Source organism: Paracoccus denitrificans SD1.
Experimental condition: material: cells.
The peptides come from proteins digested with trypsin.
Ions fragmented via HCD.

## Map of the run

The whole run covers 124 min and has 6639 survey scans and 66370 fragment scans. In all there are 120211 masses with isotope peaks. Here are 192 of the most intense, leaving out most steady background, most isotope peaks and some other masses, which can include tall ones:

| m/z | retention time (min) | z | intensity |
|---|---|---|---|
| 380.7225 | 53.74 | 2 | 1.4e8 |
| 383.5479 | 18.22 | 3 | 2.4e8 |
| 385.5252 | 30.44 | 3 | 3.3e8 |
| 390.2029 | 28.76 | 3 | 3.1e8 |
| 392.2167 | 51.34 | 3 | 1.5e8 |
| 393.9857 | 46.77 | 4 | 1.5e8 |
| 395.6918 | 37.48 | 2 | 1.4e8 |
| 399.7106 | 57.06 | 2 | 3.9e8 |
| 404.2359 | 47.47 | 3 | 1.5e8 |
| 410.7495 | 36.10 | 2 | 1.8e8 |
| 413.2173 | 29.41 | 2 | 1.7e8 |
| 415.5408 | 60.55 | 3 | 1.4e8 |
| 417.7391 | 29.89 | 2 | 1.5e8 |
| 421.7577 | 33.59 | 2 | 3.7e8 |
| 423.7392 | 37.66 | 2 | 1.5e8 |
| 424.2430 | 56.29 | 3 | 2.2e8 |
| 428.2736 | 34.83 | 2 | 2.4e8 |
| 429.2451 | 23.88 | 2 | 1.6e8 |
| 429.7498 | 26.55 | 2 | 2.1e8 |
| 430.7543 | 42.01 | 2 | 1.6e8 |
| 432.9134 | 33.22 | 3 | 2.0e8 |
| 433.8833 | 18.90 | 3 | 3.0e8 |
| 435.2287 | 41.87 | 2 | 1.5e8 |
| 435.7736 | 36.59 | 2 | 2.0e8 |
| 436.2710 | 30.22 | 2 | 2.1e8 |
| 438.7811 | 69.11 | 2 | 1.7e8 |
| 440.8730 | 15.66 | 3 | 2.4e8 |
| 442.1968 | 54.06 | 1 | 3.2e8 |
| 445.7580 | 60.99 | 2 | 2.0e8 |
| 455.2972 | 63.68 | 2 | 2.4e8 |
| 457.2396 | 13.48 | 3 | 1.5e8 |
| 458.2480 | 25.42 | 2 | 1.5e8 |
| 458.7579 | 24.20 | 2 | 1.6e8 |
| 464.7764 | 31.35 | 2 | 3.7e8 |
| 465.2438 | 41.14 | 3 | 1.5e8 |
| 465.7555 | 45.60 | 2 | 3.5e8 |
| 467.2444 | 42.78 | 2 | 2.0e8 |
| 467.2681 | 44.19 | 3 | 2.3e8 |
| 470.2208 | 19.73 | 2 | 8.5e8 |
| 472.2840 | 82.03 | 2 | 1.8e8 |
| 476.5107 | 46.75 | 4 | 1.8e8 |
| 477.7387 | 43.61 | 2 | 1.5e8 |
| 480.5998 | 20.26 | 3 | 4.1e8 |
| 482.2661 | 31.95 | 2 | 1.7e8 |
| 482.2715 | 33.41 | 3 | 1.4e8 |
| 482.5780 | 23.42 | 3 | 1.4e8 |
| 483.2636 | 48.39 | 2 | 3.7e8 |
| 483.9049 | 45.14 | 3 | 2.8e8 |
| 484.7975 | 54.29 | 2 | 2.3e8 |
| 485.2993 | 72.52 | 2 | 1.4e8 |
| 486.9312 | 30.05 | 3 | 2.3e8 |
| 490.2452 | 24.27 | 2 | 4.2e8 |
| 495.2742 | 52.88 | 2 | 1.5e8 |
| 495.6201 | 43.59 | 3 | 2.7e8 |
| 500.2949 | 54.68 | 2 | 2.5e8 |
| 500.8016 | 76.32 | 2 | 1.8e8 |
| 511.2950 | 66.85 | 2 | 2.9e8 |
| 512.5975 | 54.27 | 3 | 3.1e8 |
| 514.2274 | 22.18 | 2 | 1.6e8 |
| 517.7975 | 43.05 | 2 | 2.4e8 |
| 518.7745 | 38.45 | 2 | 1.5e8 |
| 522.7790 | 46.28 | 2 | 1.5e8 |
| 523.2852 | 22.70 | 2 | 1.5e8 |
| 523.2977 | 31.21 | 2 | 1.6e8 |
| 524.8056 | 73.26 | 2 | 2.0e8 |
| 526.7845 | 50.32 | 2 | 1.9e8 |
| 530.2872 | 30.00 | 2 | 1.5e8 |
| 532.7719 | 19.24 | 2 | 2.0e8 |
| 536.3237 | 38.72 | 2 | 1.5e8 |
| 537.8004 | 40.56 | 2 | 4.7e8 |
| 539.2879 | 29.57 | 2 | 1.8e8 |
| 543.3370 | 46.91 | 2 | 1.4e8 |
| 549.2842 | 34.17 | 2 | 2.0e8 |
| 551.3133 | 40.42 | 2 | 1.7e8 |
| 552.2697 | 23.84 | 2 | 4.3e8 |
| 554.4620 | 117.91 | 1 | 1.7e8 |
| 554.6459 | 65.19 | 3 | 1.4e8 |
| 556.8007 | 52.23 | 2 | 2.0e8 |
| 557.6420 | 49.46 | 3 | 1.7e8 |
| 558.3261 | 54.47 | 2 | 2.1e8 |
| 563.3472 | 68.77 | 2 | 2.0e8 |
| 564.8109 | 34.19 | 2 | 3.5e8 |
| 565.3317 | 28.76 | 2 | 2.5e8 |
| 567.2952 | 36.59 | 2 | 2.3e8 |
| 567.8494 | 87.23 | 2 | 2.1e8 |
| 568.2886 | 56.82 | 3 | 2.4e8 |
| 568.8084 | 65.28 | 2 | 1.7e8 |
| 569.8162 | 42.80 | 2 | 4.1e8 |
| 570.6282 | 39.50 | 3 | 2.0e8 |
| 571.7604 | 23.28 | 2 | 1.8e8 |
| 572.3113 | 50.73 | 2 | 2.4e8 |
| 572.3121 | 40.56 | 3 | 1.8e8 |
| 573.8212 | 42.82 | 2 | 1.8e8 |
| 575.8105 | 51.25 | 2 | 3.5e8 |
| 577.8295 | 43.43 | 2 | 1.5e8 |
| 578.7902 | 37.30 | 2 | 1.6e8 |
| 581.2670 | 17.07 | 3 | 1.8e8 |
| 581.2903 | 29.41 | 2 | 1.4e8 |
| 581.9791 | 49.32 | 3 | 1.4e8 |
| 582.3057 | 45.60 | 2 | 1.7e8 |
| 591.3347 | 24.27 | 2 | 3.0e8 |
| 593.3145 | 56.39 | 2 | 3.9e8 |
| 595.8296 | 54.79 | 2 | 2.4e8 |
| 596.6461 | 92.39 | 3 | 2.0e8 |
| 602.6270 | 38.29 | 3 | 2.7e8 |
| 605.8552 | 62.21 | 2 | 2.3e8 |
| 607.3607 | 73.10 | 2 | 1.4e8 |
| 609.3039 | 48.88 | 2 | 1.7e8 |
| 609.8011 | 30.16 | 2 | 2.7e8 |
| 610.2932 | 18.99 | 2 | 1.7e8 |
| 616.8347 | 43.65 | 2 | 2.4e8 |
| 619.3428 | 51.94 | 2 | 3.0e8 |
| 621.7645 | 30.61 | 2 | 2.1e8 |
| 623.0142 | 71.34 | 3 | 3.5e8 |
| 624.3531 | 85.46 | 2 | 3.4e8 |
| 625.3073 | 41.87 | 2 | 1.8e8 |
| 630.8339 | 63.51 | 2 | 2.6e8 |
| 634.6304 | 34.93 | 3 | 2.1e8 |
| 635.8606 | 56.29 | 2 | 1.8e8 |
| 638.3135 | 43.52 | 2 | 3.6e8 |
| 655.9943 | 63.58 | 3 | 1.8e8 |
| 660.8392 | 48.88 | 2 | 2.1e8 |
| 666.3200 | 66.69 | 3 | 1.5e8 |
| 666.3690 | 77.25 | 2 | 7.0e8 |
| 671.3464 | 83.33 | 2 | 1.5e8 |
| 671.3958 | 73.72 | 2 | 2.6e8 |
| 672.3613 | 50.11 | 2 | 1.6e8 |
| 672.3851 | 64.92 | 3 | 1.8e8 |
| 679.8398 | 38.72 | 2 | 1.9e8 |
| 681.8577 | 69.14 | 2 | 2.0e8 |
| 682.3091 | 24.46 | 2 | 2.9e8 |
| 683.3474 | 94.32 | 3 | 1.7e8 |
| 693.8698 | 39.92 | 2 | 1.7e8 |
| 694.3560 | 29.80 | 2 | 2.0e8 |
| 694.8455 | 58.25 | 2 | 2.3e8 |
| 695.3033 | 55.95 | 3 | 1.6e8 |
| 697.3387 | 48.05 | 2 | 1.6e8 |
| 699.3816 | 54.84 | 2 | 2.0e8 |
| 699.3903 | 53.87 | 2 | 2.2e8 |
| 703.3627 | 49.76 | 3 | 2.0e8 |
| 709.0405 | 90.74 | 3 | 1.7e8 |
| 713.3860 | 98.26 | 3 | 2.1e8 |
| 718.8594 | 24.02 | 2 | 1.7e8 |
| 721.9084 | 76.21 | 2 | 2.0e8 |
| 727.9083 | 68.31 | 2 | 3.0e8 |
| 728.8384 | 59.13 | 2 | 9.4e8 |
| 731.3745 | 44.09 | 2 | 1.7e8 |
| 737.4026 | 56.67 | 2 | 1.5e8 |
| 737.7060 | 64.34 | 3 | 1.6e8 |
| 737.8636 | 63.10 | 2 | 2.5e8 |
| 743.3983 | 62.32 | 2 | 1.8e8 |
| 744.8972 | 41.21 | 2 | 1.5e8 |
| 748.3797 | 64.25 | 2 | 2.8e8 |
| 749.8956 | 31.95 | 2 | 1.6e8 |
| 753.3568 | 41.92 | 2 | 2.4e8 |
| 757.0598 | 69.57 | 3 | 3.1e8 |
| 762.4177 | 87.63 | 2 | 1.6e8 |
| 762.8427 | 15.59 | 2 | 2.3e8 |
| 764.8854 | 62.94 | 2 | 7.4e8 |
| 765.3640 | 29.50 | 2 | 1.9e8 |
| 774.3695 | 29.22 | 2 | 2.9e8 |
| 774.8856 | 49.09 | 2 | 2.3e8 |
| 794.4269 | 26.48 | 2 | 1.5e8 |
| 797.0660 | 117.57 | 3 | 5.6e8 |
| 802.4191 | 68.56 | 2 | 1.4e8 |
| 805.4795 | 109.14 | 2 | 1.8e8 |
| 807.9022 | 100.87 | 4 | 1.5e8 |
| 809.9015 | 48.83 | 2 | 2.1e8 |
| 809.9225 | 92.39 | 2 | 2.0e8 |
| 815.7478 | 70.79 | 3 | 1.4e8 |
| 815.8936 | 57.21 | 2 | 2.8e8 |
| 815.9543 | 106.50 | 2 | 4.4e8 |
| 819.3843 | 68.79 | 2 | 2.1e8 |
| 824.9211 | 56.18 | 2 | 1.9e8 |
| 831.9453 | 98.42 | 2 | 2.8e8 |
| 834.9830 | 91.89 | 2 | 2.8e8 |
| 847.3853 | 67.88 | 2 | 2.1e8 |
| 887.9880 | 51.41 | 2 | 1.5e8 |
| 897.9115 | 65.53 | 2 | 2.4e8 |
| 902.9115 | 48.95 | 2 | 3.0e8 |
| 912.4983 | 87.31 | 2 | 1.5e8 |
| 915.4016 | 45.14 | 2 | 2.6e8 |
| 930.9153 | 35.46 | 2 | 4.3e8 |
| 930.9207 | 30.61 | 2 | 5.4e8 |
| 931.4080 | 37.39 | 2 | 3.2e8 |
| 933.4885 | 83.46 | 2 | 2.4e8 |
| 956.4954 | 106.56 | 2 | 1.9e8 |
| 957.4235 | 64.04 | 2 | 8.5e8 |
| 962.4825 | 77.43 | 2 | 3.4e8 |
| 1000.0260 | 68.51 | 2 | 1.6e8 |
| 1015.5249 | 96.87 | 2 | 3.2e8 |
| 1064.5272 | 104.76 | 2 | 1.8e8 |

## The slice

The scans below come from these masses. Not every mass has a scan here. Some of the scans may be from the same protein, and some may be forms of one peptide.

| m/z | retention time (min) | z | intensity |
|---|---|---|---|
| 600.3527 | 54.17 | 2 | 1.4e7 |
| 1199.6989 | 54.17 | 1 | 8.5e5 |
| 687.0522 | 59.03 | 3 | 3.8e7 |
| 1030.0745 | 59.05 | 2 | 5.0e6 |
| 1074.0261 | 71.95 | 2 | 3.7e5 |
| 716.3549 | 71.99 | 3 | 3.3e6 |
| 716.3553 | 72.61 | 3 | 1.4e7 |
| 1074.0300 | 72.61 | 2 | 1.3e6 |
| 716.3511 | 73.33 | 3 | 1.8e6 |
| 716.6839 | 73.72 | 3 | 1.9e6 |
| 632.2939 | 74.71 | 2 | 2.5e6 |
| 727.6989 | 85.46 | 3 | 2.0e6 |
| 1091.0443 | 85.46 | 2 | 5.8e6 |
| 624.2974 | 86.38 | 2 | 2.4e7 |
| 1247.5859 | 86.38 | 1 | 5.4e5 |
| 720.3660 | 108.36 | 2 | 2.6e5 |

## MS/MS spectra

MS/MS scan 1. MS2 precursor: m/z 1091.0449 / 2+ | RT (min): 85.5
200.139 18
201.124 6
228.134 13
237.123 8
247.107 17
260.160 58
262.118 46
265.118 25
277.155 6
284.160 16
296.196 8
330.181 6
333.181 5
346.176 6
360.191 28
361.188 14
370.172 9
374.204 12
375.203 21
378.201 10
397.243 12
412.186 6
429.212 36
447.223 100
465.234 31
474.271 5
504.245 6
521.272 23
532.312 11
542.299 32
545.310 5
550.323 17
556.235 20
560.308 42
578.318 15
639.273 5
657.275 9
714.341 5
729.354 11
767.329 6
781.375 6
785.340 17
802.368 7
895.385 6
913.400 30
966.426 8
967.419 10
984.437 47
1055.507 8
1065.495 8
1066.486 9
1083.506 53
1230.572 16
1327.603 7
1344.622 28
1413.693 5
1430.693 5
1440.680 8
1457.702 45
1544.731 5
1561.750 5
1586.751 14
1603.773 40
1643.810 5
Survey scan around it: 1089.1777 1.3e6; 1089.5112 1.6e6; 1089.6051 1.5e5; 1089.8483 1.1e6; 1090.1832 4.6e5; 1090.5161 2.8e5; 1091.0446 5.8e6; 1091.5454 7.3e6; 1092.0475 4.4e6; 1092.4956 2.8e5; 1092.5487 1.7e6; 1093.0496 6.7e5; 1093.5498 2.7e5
Marked peaks:
- 260.160: y2
- 374.204: y3
- 521.272: y4
- 1603.773: y15
- 265.118: b2
- 378.201: b3
- 465.234: b4
- 578.318: b5
- 1561.750: b15
- 504.245: y4-NH3
- 1586.751: y15-NH3
- 247.107: b2-H2O
- 360.191: b3-H2O
- 447.223: b4-H2O
- 560.308: b5-H2O
- 1544.731: b15-NH3
- 237.123: a2
- 550.323: a5
- 200.139: int. NI-CO
- 201.124: int. LS
- 228.134: int. NI
- 262.118: int. FN
- 361.188: int. VFN
- 370.172: int. PGSQ
- 375.203: int. FNI
- 429.212: int. TQQA
- 474.271: int. VFNI
- 556.235: int. PGSQGE
Possible sequences:
1) YTLSIPGSQGETQQAVFNIQ: probable, 90%
Protein: MSP domain-containing protein (Pden_0028, A1AY01)

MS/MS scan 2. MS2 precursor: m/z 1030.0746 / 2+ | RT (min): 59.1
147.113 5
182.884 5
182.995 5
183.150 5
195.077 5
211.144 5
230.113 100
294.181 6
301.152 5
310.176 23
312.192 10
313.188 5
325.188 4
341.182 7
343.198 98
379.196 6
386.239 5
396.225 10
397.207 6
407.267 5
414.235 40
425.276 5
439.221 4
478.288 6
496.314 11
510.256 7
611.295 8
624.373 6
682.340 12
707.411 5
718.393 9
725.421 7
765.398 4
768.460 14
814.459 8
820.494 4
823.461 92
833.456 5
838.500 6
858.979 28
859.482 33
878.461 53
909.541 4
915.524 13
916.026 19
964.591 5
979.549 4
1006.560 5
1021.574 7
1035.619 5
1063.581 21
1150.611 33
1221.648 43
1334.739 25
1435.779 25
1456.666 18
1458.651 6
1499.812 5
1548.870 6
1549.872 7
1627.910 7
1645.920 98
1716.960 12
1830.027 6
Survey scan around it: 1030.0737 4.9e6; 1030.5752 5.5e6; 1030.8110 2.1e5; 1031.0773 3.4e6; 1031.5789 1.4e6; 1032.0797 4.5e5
Marked peaks:
- 147.113: y1
- 310.176: y2
- 439.221: y3
- 510.256: y4
- 682.340: y6
- 878.461: y8
- 1006.560: y9
- 1063.581: y10
- 1150.611: y11
- 1221.648: y12
- 1334.739: y13
- 1435.779: y14
- 718.393: y14++
- 1548.870: y15
- 1645.920: y16
- 823.461: y16++
- 1716.960: y17
- 858.979: y17++
- 1830.027: y18
- 915.524: y18++
- 979.549: y19++
- 230.113: b2
- 343.198: b3
- 414.235: b4
- 624.373: b6
- 725.421: b7
- 838.500: b8
- 909.541: b9
- 1627.910: y16-H2O
- 814.459: y16-H2O++
- 325.188: b3-H2O
- 396.225: b4-H2O
- 397.207: b4-NH3
- 707.411: b7-H2O
- 820.494: b8-H2O
- 386.239: a4
- 1021.574: precursor-NH3++
- 183.150: int. PL-CO
- 211.144: int. PL
- 294.181: int. PLT-H2O
- 312.192: int. PLT
- 313.188: int. QLA
- 425.276: int. PLTL
- 496.314: int. PLTLA
- 859.482: y17++ 13C
- 916.026: y18++ 13C
- 1549.872: y15 13C
Possible sequences:
1) TQLAPLTLASGKPVATAEYK: confident, 99%
Protein: MSP domain-containing protein (Pden_0028, A1AY01)

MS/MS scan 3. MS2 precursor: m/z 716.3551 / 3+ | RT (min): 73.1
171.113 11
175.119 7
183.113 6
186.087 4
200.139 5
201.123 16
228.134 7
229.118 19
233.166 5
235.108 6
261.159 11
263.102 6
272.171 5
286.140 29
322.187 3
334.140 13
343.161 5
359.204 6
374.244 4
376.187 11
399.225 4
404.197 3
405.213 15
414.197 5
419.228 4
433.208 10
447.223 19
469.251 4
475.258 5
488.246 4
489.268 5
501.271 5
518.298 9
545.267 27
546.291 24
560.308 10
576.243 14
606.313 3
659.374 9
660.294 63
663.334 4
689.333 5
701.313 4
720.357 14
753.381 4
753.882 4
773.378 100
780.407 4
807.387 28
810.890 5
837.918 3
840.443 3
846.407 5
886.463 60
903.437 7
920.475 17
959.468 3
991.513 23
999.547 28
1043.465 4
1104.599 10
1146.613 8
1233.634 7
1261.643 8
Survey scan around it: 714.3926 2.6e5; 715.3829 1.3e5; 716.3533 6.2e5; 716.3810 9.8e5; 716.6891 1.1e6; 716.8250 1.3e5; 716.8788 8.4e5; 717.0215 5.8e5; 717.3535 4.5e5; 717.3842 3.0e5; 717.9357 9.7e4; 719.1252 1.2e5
Marked peaks:
- 175.119: y1
- 322.187: y2
- 469.251: y3
- 606.313: y4
- 663.334: y5
- 720.357: y6
- 807.387: y7
- 404.197: y7++
- 920.475: y8
- 991.513: y9
- 1104.599: y10
- 1233.634: y11
- 753.381: y14++
- 810.890: y15++
- 846.407: y16++
- 903.437: y17++
- 229.118: b2
- 1043.465: b10
- 201.123: a2
- 343.161: int. DIN
- 414.197: int. DINA
- 753.882: y14++ 13C
Possible sequences:
1) IDINADGSQELALSGGHFFR: confident, 99%
Protein: MSP domain-containing protein (Pden_0028, A1AY01)

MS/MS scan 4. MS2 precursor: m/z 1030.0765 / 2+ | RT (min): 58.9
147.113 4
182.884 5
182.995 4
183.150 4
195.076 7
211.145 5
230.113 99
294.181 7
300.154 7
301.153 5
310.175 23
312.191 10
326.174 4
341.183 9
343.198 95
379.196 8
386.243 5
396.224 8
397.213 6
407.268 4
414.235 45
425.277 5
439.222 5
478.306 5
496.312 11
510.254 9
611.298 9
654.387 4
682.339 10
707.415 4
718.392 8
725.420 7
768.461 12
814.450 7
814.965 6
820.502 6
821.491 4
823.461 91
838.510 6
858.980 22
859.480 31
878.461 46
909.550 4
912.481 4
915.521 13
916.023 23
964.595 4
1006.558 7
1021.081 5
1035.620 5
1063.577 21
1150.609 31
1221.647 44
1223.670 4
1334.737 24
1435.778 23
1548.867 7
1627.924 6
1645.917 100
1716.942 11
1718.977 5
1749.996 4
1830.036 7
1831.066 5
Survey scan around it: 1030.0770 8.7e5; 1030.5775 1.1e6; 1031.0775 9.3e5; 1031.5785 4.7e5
Same precursor as scan 2 and at about the same time. Recurring here: that scan's y14++, y15, y16, y16++, y17, y17++, y18 and y18++.
Marked peaks:
- 147.113: y1
- 310.175: y2
- 439.222: y3
- 510.254: y4
- 611.298: y5
- 682.339: y6
- 878.461: y8
- 1006.558: y9
- 1063.577: y10
- 1150.609: y11
- 1221.647: y12
- 1334.737: y13
- 1435.778: y14
- 718.392: y14++
- 1548.867: y15
- 1645.917: y16
- 823.461: y16++
- 1716.942: y17
- 858.980: y17++
- 1830.036: y18
- 915.521: y18++
- 230.113: b2
- 343.198: b3
- 414.235: b4
- 725.420: b7
- 838.510: b8
- 814.450: y16-H2O++
- 326.174: b3-NH3
- 396.224: b4-H2O
- 397.213: b4-NH3
- 707.415: b7-H2O
- 820.502: b8-H2O
- 386.243: a4
- 1021.081: precursor-H2O++
- 183.150: int. PL-CO
- 211.145: int. PL
- 294.181: int. PLT-H2O
- 312.191: int. PLT
- 425.277: int. PLTL
- 496.312: int. PLTLA
- 859.480: y17++ 13C
- 916.023: y18++ 13C
Possible sequences:
1) TQLAPLTLASGKPVATAEYK: confident, 99%
Protein: MSP domain-containing protein (Pden_0028, A1AY01)

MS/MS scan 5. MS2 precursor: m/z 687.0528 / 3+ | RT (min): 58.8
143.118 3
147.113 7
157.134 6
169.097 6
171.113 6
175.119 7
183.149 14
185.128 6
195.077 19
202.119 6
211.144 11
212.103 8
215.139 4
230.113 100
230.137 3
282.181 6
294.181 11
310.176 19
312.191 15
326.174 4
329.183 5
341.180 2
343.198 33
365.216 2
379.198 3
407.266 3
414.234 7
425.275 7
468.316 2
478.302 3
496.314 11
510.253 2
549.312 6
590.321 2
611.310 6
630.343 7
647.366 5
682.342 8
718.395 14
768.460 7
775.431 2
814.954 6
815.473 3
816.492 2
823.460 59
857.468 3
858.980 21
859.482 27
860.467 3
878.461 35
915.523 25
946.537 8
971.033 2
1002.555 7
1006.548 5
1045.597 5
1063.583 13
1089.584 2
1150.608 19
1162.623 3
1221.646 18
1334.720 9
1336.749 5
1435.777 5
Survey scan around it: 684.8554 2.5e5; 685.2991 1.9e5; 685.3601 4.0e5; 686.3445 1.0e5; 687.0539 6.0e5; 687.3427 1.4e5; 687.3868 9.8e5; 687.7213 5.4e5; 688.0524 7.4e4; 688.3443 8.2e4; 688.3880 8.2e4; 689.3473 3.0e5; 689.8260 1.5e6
Same neutral mass as scan 4, at another charge and at about the same time. Shared peaks include scan 4's y11, y12, y13, y14, y14++, y16++, y17++ and y18++.
Marked peaks:
- 147.113: y1
- 310.176: y2
- 510.253: y4
- 611.310: y5
- 682.342: y6
- 878.461: y8
- 1006.548: y9
- 1063.583: y10
- 1150.608: y11
- 1221.646: y12
- 1334.720: y13
- 1435.777: y14
- 718.395: y14++
- 823.460: y16++
- 858.980: y17++
- 915.523: y18++
- 230.113: b2
- 343.198: b3
- 414.234: b4
- 814.954: y16-NH3++
- 971.033: y19-NH3++
- 212.103: b2-H2O
- 326.174: b3-NH3
- 202.119: a2
- 143.118: int. VA-CO
- 157.134: int. LA-CO
- 169.097: int. AP
- 171.113: int. VA
- 183.149: int. PL-CO
- 185.128: int. LA
- 211.144: int. PL
- 215.139: int. LT
- 282.181: int. LAP
- 294.181: int. PLT-H2O
- 312.191: int. PLT
- 329.183: int. LASG
- 425.275: int. PLTL
- 496.314: int. PLTLA
- 859.482: y17++ 13C
Possible sequences:
1) TQLAPLTLASGKPVATAEYK: confident, 99%
Protein: MSP domain-containing protein (Pden_0028, A1AY01)

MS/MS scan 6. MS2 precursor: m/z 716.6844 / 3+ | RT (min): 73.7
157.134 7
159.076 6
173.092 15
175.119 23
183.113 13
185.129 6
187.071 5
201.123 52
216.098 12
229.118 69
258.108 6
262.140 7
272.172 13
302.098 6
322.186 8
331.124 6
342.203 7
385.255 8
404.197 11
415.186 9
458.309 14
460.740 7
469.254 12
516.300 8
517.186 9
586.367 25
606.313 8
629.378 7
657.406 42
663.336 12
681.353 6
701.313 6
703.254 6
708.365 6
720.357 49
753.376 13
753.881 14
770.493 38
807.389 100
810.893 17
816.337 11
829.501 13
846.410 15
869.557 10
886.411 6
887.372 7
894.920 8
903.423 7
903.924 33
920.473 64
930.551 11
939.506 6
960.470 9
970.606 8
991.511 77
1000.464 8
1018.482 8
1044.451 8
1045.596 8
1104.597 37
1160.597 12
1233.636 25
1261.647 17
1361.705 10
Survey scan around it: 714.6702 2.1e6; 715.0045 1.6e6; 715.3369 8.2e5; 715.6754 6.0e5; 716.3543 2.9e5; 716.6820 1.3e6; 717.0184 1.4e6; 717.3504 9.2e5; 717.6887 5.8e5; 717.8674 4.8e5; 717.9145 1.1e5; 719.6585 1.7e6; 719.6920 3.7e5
Compared with scan 3, this peptide measures about 0.99 Da heavier. Shared peaks include that scan's y7++, y8, y9, y10, y11, y14++, y15++ and y16++. Shifted by that mass, divided by the ion's charge: scan 3's b10 to 1044.451, y17++ to 903.924.
Marked peaks:
- 175.119: y1
- 322.186: y2
- 469.254: y3
- 606.313: y4
- 663.336: y5
- 720.357: y6
- 807.389: y7
- 404.197: y7++
- 920.473: y8
- 460.740: y8++
- 991.511: y9
- 1104.597: y10
- 1233.636: y11
- 1361.705: y12
- 681.353: y12++
- 753.376: y14++
- 810.893: y15++
- 846.410: y16++
- 903.924: y17++
- 960.470: y18++
- 229.118: b2
- 342.203: b3
- 1044.451: b10
- 894.920: y17-H2O++
- 201.123: a2
- 157.134: int. LA-CO
- 159.076: int. N[Deamidated]A-CO
- 185.129: int. LA
- 187.071: int. N[Deamidated]A
- 216.098: int. SQ
- 258.108: int. QE
- 302.098: int. N[Deamidated]AD
- 331.124: int. ADGS
- 753.881: y14++ 13C
Possible sequences:
1) IDIN[Deamidated]ADGSQELALSGGHFFR: confident, 99%
Protein: MSP domain-containing protein (Pden_0028, A1AY01)

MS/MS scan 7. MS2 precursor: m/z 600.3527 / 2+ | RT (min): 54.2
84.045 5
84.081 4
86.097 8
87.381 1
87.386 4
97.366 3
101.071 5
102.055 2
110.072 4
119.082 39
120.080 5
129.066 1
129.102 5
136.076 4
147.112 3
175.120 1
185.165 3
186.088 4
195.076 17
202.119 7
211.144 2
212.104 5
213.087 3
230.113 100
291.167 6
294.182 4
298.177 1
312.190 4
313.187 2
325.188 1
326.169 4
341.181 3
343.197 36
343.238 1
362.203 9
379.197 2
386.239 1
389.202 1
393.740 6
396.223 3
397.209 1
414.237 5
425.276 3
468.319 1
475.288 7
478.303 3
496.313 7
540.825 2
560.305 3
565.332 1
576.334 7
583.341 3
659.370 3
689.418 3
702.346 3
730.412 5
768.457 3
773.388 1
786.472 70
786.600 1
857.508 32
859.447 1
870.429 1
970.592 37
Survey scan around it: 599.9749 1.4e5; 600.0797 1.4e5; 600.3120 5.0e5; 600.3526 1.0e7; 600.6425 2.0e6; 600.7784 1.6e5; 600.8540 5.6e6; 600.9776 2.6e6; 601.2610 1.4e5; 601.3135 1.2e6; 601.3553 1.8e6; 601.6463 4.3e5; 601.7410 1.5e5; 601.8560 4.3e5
Relative to scan 2, this peptide measures about 859.44 Da lighter. Recurring here: scan 2's b2, b3, b4 and y1. Moved by the same mass: scan 2's y11 to 291.167 (y3 here), y12 to 362.203 (y4 here), y13 to 475.288 (y5 here), y14 to 576.334 (y6 here), y15 to 689.418 (y7 here).
Marked peaks:
- 147.112: y1
- 291.167: y3
- 362.203: y4
- 475.288: y5
- 576.334: y6
- 689.418: y7
- 786.472: y8
- 393.740: y8++
- 857.508: y9
- 970.592: y10
- 230.113: b2
- 343.197: b3
- 414.237: b4
- 129.102: y1-H2O
- 768.457: y8-H2O
- 540.825: y11-H2O++
- 212.104: b2-H2O
- 213.087: b2-NH3
- 325.188: b3-H2O
- 326.169: b3-NH3
- 396.223: b4-H2O
- 397.209: b4-NH3
- 202.119: a2
- 386.239: a4
- 211.144: int. PL
- 294.182: int. PLT-H2O
- 312.190: int. PLT
- 313.187: int. QLA
- 425.276: int. PLTL
- 496.313: int. PLTLA
- 583.341: int. PLTLAS
- 84.045: immonium Q-NH3
- 84.081: immonium K-NH3
- 86.097: immonium L/I
- 101.071: immonium Q
Possible sequences:
1) TQLAPLTLASGK: confident, 99%
Protein: MSP domain-containing protein (Pden_0028, A1AY01)

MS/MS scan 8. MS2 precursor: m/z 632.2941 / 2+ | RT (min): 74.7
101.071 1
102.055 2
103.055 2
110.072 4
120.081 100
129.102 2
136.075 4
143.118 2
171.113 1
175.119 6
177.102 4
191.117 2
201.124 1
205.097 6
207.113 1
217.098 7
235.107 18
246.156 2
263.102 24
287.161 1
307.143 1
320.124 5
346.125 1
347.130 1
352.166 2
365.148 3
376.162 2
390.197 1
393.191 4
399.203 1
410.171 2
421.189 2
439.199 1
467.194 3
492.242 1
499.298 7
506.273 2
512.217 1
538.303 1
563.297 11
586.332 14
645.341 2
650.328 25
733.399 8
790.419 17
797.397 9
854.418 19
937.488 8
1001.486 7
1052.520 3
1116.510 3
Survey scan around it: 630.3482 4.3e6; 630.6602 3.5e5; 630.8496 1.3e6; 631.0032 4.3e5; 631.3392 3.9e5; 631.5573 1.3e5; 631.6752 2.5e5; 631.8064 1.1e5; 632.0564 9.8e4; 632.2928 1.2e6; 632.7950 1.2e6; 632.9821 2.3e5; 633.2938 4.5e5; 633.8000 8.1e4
Marked peaks:
- 175.119: y1
- 246.156: y2
- 393.191: y3
- 506.273: y4
- 563.297: y5
- 650.328: y6
- 797.397: y7
- 399.203: y7++
- 854.418: y8
- 1001.486: y9
- 1116.510: y10
- 263.102: b2
- 410.171: b3
- 467.194: b4
- 376.162: y3-NH3
- 499.298: y5-CH4SO
- 586.332: y6-CH4SO
- 733.399: y7-CH4SO
- 390.197: y7-H2O++
- 790.419: y8-CH4SO
- 937.488: y9-CH4SO
- 492.242: y9-H2O++
- 1052.520: y10-CH4SO
- 235.107: a2
- 439.199: a4
- 143.118: int. GI-CO
- 171.113: int. GI
- 177.102: int. FG-CO
- 205.097: int. FG
- 320.124: int. DFG
- 352.166: int. FGF
- 120.081: immonium F
Possible sequences:
1) FDFGFSGIM[Oxidation]AR: confident, 99%
Protein: MSP domain-containing protein (Pden_0028, A1AY01)

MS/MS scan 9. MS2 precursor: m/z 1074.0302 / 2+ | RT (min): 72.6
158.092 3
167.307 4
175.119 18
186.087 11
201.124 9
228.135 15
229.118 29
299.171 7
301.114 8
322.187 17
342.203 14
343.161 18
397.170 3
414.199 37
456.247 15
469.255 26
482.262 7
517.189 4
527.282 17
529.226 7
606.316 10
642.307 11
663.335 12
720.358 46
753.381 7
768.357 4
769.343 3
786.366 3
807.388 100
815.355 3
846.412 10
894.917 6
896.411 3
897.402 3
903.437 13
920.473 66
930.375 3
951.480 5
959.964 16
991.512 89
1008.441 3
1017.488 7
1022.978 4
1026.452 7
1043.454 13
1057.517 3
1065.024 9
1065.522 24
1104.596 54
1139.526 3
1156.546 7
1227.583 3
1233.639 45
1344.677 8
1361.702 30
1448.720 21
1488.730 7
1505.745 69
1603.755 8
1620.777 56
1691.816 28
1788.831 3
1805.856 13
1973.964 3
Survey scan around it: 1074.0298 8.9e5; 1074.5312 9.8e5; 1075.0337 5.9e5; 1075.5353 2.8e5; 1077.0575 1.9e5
Same neutral mass as scan 3, in a different charge state. Recurring here: that scan's y7, y8, y9, y10, y11, y14++, y16++ and y17++.
Marked peaks:
- 175.119: y1
- 322.187: y2
- 469.255: y3
- 606.316: y4
- 663.335: y5
- 720.358: y6
- 807.388: y7
- 920.473: y8
- 991.512: y9
- 1104.596: y10
- 1233.639: y11
- 1361.702: y12
- 1448.720: y13
- 1505.745: y14
- 753.381: y14++
- 1620.777: y15
- 1691.816: y16
- 846.412: y16++
- 1805.856: y17
- 903.437: y17++
- 959.964: y18++
- 1017.488: y19++
- 229.118: b2
- 342.203: b3
- 456.247: b4
- 527.282: b5
- 642.307: b6
- 786.366: b8
- 1043.454: b10
- 1156.546: b11
- 1227.583: b12
- 158.092: y1-NH3
- 1344.677: y12-NH3
- 1488.730: y14-NH3
- 1603.755: y15-NH3
- 1788.831: y17-NH3
- 894.917: y17-NH3++
- 768.357: b8-H2O
- 769.343: b8-NH3
- 896.411: b9-H2O
- 897.402: b9-NH3
- 1139.526: b11-NH3
- 201.124: a2
- 1065.024: precursor-H2O++
- 1065.522: precursor-NH3++
- 186.087: int. NA
- 228.135: int. IN
- 299.171: int. INA
- 301.114: int. NAD
- 343.161: int. DIN
- 414.199: int. DINA
Possible sequences:
1) IDINADGSQELALSGGHFFR: confident, 99%
Protein: MSP domain-containing protein (Pden_0028, A1AY01)

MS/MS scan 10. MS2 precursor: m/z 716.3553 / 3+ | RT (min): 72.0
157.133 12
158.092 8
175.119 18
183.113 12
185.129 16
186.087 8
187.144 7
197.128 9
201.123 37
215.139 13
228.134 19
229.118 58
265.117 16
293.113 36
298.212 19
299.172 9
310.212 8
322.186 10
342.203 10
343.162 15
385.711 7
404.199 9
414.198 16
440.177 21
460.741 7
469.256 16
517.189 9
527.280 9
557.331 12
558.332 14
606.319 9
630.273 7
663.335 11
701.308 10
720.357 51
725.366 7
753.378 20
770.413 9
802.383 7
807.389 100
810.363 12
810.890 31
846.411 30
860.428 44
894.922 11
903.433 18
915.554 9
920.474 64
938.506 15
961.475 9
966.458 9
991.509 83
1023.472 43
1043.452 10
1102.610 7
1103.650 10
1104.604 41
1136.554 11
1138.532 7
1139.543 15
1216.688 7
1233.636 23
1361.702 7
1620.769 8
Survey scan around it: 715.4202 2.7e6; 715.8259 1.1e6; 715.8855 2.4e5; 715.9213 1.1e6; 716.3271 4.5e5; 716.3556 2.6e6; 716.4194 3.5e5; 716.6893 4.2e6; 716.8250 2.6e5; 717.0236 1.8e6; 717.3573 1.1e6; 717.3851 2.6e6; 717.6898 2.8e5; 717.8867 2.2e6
The same precursor as scan 3. Shared peaks include scan 3's y8, y9, y10, y11, y14++, y15++, y16++ and y17++.
Marked peaks:
- 175.119: y1
- 322.186: y2
- 469.256: y3
- 606.319: y4
- 663.335: y5
- 720.357: y6
- 807.389: y7
- 404.199: y7++
- 920.474: y8
- 460.741: y8++
- 991.509: y9
- 1104.604: y10
- 1233.636: y11
- 1361.702: y12
- 753.378: y14++
- 1620.769: y15
- 810.890: y15++
- 846.411: y16++
- 903.433: y17++
- 229.118: b2
- 342.203: b3
- 527.280: b5
- 158.092: y1-NH3
- 802.383: y15-NH3++
- 894.922: y17-NH3++
- 1138.532: b11-H2O
- 201.123: a2
- 157.133: int. LA-CO
- 185.129: int. LA
- 186.087: int. NA
- 228.134: int. IN
- 298.212: int. LAL
- 299.172: int. INA
- 343.162: int. DIN
- 414.198: int. DINA
Possible sequences:
1) IDINADGSQELALSGGHFFR: confident, 99%
Protein: MSP domain-containing protein (Pden_0028, A1AY01)

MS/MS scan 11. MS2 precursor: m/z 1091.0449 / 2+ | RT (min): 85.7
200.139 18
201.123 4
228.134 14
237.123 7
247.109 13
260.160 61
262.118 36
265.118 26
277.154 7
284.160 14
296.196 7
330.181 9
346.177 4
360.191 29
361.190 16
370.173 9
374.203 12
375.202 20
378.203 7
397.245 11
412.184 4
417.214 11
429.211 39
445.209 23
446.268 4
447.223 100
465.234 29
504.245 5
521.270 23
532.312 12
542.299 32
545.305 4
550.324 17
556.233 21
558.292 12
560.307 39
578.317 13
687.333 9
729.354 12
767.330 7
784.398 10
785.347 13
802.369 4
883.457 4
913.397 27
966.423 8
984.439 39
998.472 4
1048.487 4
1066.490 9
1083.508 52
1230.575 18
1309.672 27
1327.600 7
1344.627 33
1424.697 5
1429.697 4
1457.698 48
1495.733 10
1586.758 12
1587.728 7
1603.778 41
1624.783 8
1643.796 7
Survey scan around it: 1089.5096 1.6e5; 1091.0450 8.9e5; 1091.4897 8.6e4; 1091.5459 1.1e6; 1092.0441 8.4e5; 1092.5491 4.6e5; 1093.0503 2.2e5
The same precursor as scan 1 and at about the same time. Recurring here: scan 1's b2, b3, b4, b5, y2, y3, y4 and y15.
Marked peaks:
- 260.160: y2
- 374.203: y3
- 521.270: y4
- 1603.778: y15
- 265.118: b2
- 378.203: b3
- 465.234: b4
- 578.317: b5
- 504.245: y4-NH3
- 247.109: b2-H2O
- 360.191: b3-H2O
- 447.223: b4-H2O
- 560.307: b5-H2O
- 1643.796: b16-NH3
- 237.123: a2
- 550.324: a5
- 200.139: int. NI-CO
- 201.123: int. LS
- 228.134: int. NI
- 262.118: int. FN
- 370.173: int. PGSQ
- 375.202: int. FNI
- 429.211: int. TQQA
- 556.233: int. PGSQGE
Possible sequences:
1) YTLSIPGSQGETQQAVFNIQ: probable, 90%
Protein: MSP domain-containing protein (Pden_0028, A1AY01)

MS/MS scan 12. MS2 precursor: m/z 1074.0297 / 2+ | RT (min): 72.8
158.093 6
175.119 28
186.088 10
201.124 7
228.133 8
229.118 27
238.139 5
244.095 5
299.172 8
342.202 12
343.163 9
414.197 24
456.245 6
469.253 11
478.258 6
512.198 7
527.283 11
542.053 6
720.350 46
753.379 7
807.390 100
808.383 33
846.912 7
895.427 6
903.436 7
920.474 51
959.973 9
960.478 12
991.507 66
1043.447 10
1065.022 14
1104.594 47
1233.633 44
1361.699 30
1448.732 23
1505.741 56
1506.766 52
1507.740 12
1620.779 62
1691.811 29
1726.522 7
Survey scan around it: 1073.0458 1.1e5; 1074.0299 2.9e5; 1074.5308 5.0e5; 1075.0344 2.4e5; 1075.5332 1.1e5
The same neutral mass as scan 10, at another charge. Shared peaks include scan 10's y8, y9, y10, y11, y12, y14++, y15 and y17++.
Marked peaks:
- 175.119: y1
- 469.253: y3
- 720.350: y6
- 807.390: y7
- 920.474: y8
- 991.507: y9
- 1104.594: y10
- 1233.633: y11
- 1361.699: y12
- 1448.732: y13
- 1505.741: y14
- 753.379: y14++
- 1620.779: y15
- 1691.811: y16
- 903.436: y17++
- 959.973: y18++
- 229.118: b2
- 342.202: b3
- 456.245: b4
- 527.283: b5
- 158.093: y1-NH3
- 201.124: a2
- 1065.022: precursor-H2O++
- 186.088: int. NA
- 228.133: int. IN
- 244.095: int. ADG
- 299.172: int. INA
- 343.163: int. DIN
- 414.197: int. DINA
- 960.478: y18++ 13C
Possible sequences:
1) IDINADGSQELALSGGHFFR: confident, 99%
Protein: MSP domain-containing protein (Pden_0028, A1AY01)

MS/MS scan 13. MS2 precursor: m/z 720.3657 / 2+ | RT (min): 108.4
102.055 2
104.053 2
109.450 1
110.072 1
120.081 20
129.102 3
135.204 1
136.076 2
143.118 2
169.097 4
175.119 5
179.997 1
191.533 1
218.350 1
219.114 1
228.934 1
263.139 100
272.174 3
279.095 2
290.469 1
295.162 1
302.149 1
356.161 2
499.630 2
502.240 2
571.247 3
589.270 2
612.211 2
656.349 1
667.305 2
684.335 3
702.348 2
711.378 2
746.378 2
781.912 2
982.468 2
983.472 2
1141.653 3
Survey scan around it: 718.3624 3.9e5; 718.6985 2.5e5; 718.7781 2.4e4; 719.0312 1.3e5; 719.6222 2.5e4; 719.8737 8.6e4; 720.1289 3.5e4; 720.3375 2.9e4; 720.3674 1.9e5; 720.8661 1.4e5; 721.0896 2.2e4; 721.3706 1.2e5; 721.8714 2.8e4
Marked peaks: no ion series assigned
Possible sequences: none found

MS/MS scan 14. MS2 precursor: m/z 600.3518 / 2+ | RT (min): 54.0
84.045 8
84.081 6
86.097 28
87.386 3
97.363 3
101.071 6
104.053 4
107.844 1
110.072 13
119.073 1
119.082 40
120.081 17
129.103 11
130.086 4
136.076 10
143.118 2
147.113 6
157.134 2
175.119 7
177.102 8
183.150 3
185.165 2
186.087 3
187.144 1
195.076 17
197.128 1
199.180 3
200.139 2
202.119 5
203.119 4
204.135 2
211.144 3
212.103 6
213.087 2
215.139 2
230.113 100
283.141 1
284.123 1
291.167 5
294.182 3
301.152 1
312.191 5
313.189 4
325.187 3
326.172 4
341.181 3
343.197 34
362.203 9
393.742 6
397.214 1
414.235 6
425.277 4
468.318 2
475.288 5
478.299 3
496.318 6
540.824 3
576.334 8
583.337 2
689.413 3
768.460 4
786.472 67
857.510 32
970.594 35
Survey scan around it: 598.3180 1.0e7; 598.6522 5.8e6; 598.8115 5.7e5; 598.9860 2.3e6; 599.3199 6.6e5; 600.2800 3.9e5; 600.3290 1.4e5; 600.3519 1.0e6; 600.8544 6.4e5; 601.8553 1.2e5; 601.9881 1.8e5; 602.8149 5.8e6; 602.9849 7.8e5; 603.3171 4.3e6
The same precursor as scan 7 and at about the same time. The peaks in common include scan 7's y4, y5, y6, y7, y8, y8++, y9 and y10.
Marked peaks:
- 147.113: y1
- 204.135: y2
- 291.167: y3
- 362.203: y4
- 475.288: y5
- 576.334: y6
- 689.413: y7
- 786.472: y8
- 393.742: y8++
- 857.510: y9
- 970.594: y10
- 230.113: b2
- 343.197: b3
- 414.235: b4
- 129.103: y1-H2O
- 130.086: y1-NH3
- 768.460: y8-H2O
- 540.824: y11-H2O++
- 212.103: b2-H2O
- 213.087: b2-NH3
- 325.187: b3-H2O
- 326.172: b3-NH3
- 202.119: a2
- 183.150: int. PL-CO
- 187.144: int. LT-CO
- 197.128: int. LT-H2O
- 211.144: int. PL
- 215.139: int. LT
- 294.182: int. PLT-H2O
- 312.191: int. PLT
- 313.189: int. QLA
- 425.277: int. PLTL
- 84.045: immonium Q-NH3
- 84.081: immonium K-NH3
- 86.097: immonium L/I
- 101.071: immonium Q
Possible sequences:
1) TQLAPLTLASGK: confident, 99%
Protein: MSP domain-containing protein (Pden_0028, A1AY01)

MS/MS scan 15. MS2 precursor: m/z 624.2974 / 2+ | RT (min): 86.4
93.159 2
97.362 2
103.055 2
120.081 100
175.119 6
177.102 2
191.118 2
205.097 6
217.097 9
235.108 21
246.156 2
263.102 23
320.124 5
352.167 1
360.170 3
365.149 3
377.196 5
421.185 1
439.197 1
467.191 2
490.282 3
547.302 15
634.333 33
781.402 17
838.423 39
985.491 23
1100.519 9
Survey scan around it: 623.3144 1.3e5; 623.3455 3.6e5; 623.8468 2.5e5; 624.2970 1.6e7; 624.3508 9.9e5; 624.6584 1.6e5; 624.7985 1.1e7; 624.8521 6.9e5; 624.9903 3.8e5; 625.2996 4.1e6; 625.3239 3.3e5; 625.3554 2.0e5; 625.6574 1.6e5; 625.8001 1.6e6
Relative to scan 8, this peptide measures about 15.99 Da lighter. Shared peaks include scan 8's b2, b4, y1 and y2. Moved by the same mass: scan 8's y3 to 377.196, y4 to 490.282, y5 to 547.302, y6 to 634.333, y7 to 781.402.
Marked peaks:
- 175.119: y1
- 246.156: y2
- 377.196: y3
- 490.282: y4
- 547.302: y5
- 634.333: y6
- 781.402: y7
- 838.423: y8
- 985.491: y9
- 1100.519: y10
- 263.102: b2
- 467.191: b4
- 360.170: y3-NH3
- 235.108: a2
- 439.197: a4
- 177.102: int. FG-CO
- 205.097: int. FG
- 320.124: int. DFG
- 352.167: int. FGF
- 120.081: immonium F
Possible sequences:
1) FDFGFSGIMAR: confident, 99%
Protein: MSP domain-containing protein (Pden_0028, A1AY01)

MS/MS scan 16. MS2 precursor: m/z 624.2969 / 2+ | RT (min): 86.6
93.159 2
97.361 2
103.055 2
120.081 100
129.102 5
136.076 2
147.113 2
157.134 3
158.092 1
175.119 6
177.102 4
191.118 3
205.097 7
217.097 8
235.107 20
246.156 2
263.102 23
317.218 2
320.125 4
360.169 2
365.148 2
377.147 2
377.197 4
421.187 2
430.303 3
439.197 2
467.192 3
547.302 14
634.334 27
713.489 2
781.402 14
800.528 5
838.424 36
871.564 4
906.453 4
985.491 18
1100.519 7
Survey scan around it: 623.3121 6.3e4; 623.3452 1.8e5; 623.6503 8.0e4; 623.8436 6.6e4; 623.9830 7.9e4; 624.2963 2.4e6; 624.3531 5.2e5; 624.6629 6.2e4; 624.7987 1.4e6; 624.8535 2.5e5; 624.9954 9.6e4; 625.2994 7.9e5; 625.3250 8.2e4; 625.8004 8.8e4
The same precursor as scan 15 and at about the same time. The peaks in common include scan 15's y2, y3, y5, y6, y7, y8, y9 and y10.
Marked peaks:
- 175.119: y1
- 246.156: y2
- 377.197: y3
- 547.302: y5
- 634.334: y6
- 781.402: y7
- 838.424: y8
- 985.491: y9
- 1100.519: y10
- 263.102: b2
- 467.192: b4
- 158.092: y1-NH3
- 360.169: y3-NH3
- 235.107: a2
- 439.197: a4
- 177.102: int. FG-CO
- 205.097: int. FG
- 320.125: int. DFG
- 120.081: immonium F
Possible sequences:
1) FDFGFSGIMAR: confident, 99%
Protein: MSP domain-containing protein (Pden_0028, A1AY01)
Likely also present: GGFDASALVLGLK, 2+, precursor 624.35. Ions: y1 147.113, y3 317.218, b4 377.147, y4 430.303, y7 713.489, y8 800.528, y9 871.564

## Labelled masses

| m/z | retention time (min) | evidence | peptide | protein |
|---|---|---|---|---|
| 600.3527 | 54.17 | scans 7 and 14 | TQLAPLTLASGK | MSP domain-containing protein (A1AY01) |
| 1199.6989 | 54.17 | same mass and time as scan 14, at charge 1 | TQLAPLTLASGK | MSP domain-containing protein (A1AY01) |
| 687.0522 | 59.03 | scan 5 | TQLAPLTLASGKPVATAEYK | MSP domain-containing protein (A1AY01) |
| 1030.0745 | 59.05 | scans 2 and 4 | TQLAPLTLASGKPVATAEYK | MSP domain-containing protein (A1AY01) |
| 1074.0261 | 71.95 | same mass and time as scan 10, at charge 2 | IDINADGSQELALSGGHFFR | MSP domain-containing protein (A1AY01) |
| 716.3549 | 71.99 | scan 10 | IDINADGSQELALSGGHFFR | MSP domain-containing protein (A1AY01) |
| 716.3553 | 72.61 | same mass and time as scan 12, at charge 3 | IDINADGSQELALSGGHFFR | MSP domain-containing protein (A1AY01) |
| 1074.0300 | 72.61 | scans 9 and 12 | IDINADGSQELALSGGHFFR | MSP domain-containing protein (A1AY01) |
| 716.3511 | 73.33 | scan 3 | IDINADGSQELALSGGHFFR | MSP domain-containing protein (A1AY01) |
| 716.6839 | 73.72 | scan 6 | IDIN[Deamidated]ADGSQELALSGGHFFR | MSP domain-containing protein (A1AY01) |
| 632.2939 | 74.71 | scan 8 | FDFGFSGIM[Oxidation]AR | MSP domain-containing protein (A1AY01) |
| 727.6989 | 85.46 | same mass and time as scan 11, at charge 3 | YTLSIPGSQGETQQAVFNIQ | MSP domain-containing protein (A1AY01) |
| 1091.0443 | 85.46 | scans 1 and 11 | YTLSIPGSQGETQQAVFNIQ | MSP domain-containing protein (A1AY01) |
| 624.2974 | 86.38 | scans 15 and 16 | FDFGFSGIMAR | MSP domain-containing protein (A1AY01) |
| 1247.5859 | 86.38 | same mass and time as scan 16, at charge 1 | FDFGFSGIMAR | MSP domain-containing protein (A1AY01) |
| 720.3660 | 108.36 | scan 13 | unknown | - |

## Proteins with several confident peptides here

- Scans 1, 2, 3, 4, 5, 6, 7, 8, 9, 10, 11, 12, 14, 15 and 16: 5 peptides of MSP domain-containing protein (Pden_0028, A1AY01). These scans cover residues 67-77, 81-100, 109-128 and 170-189 of its 189 residues.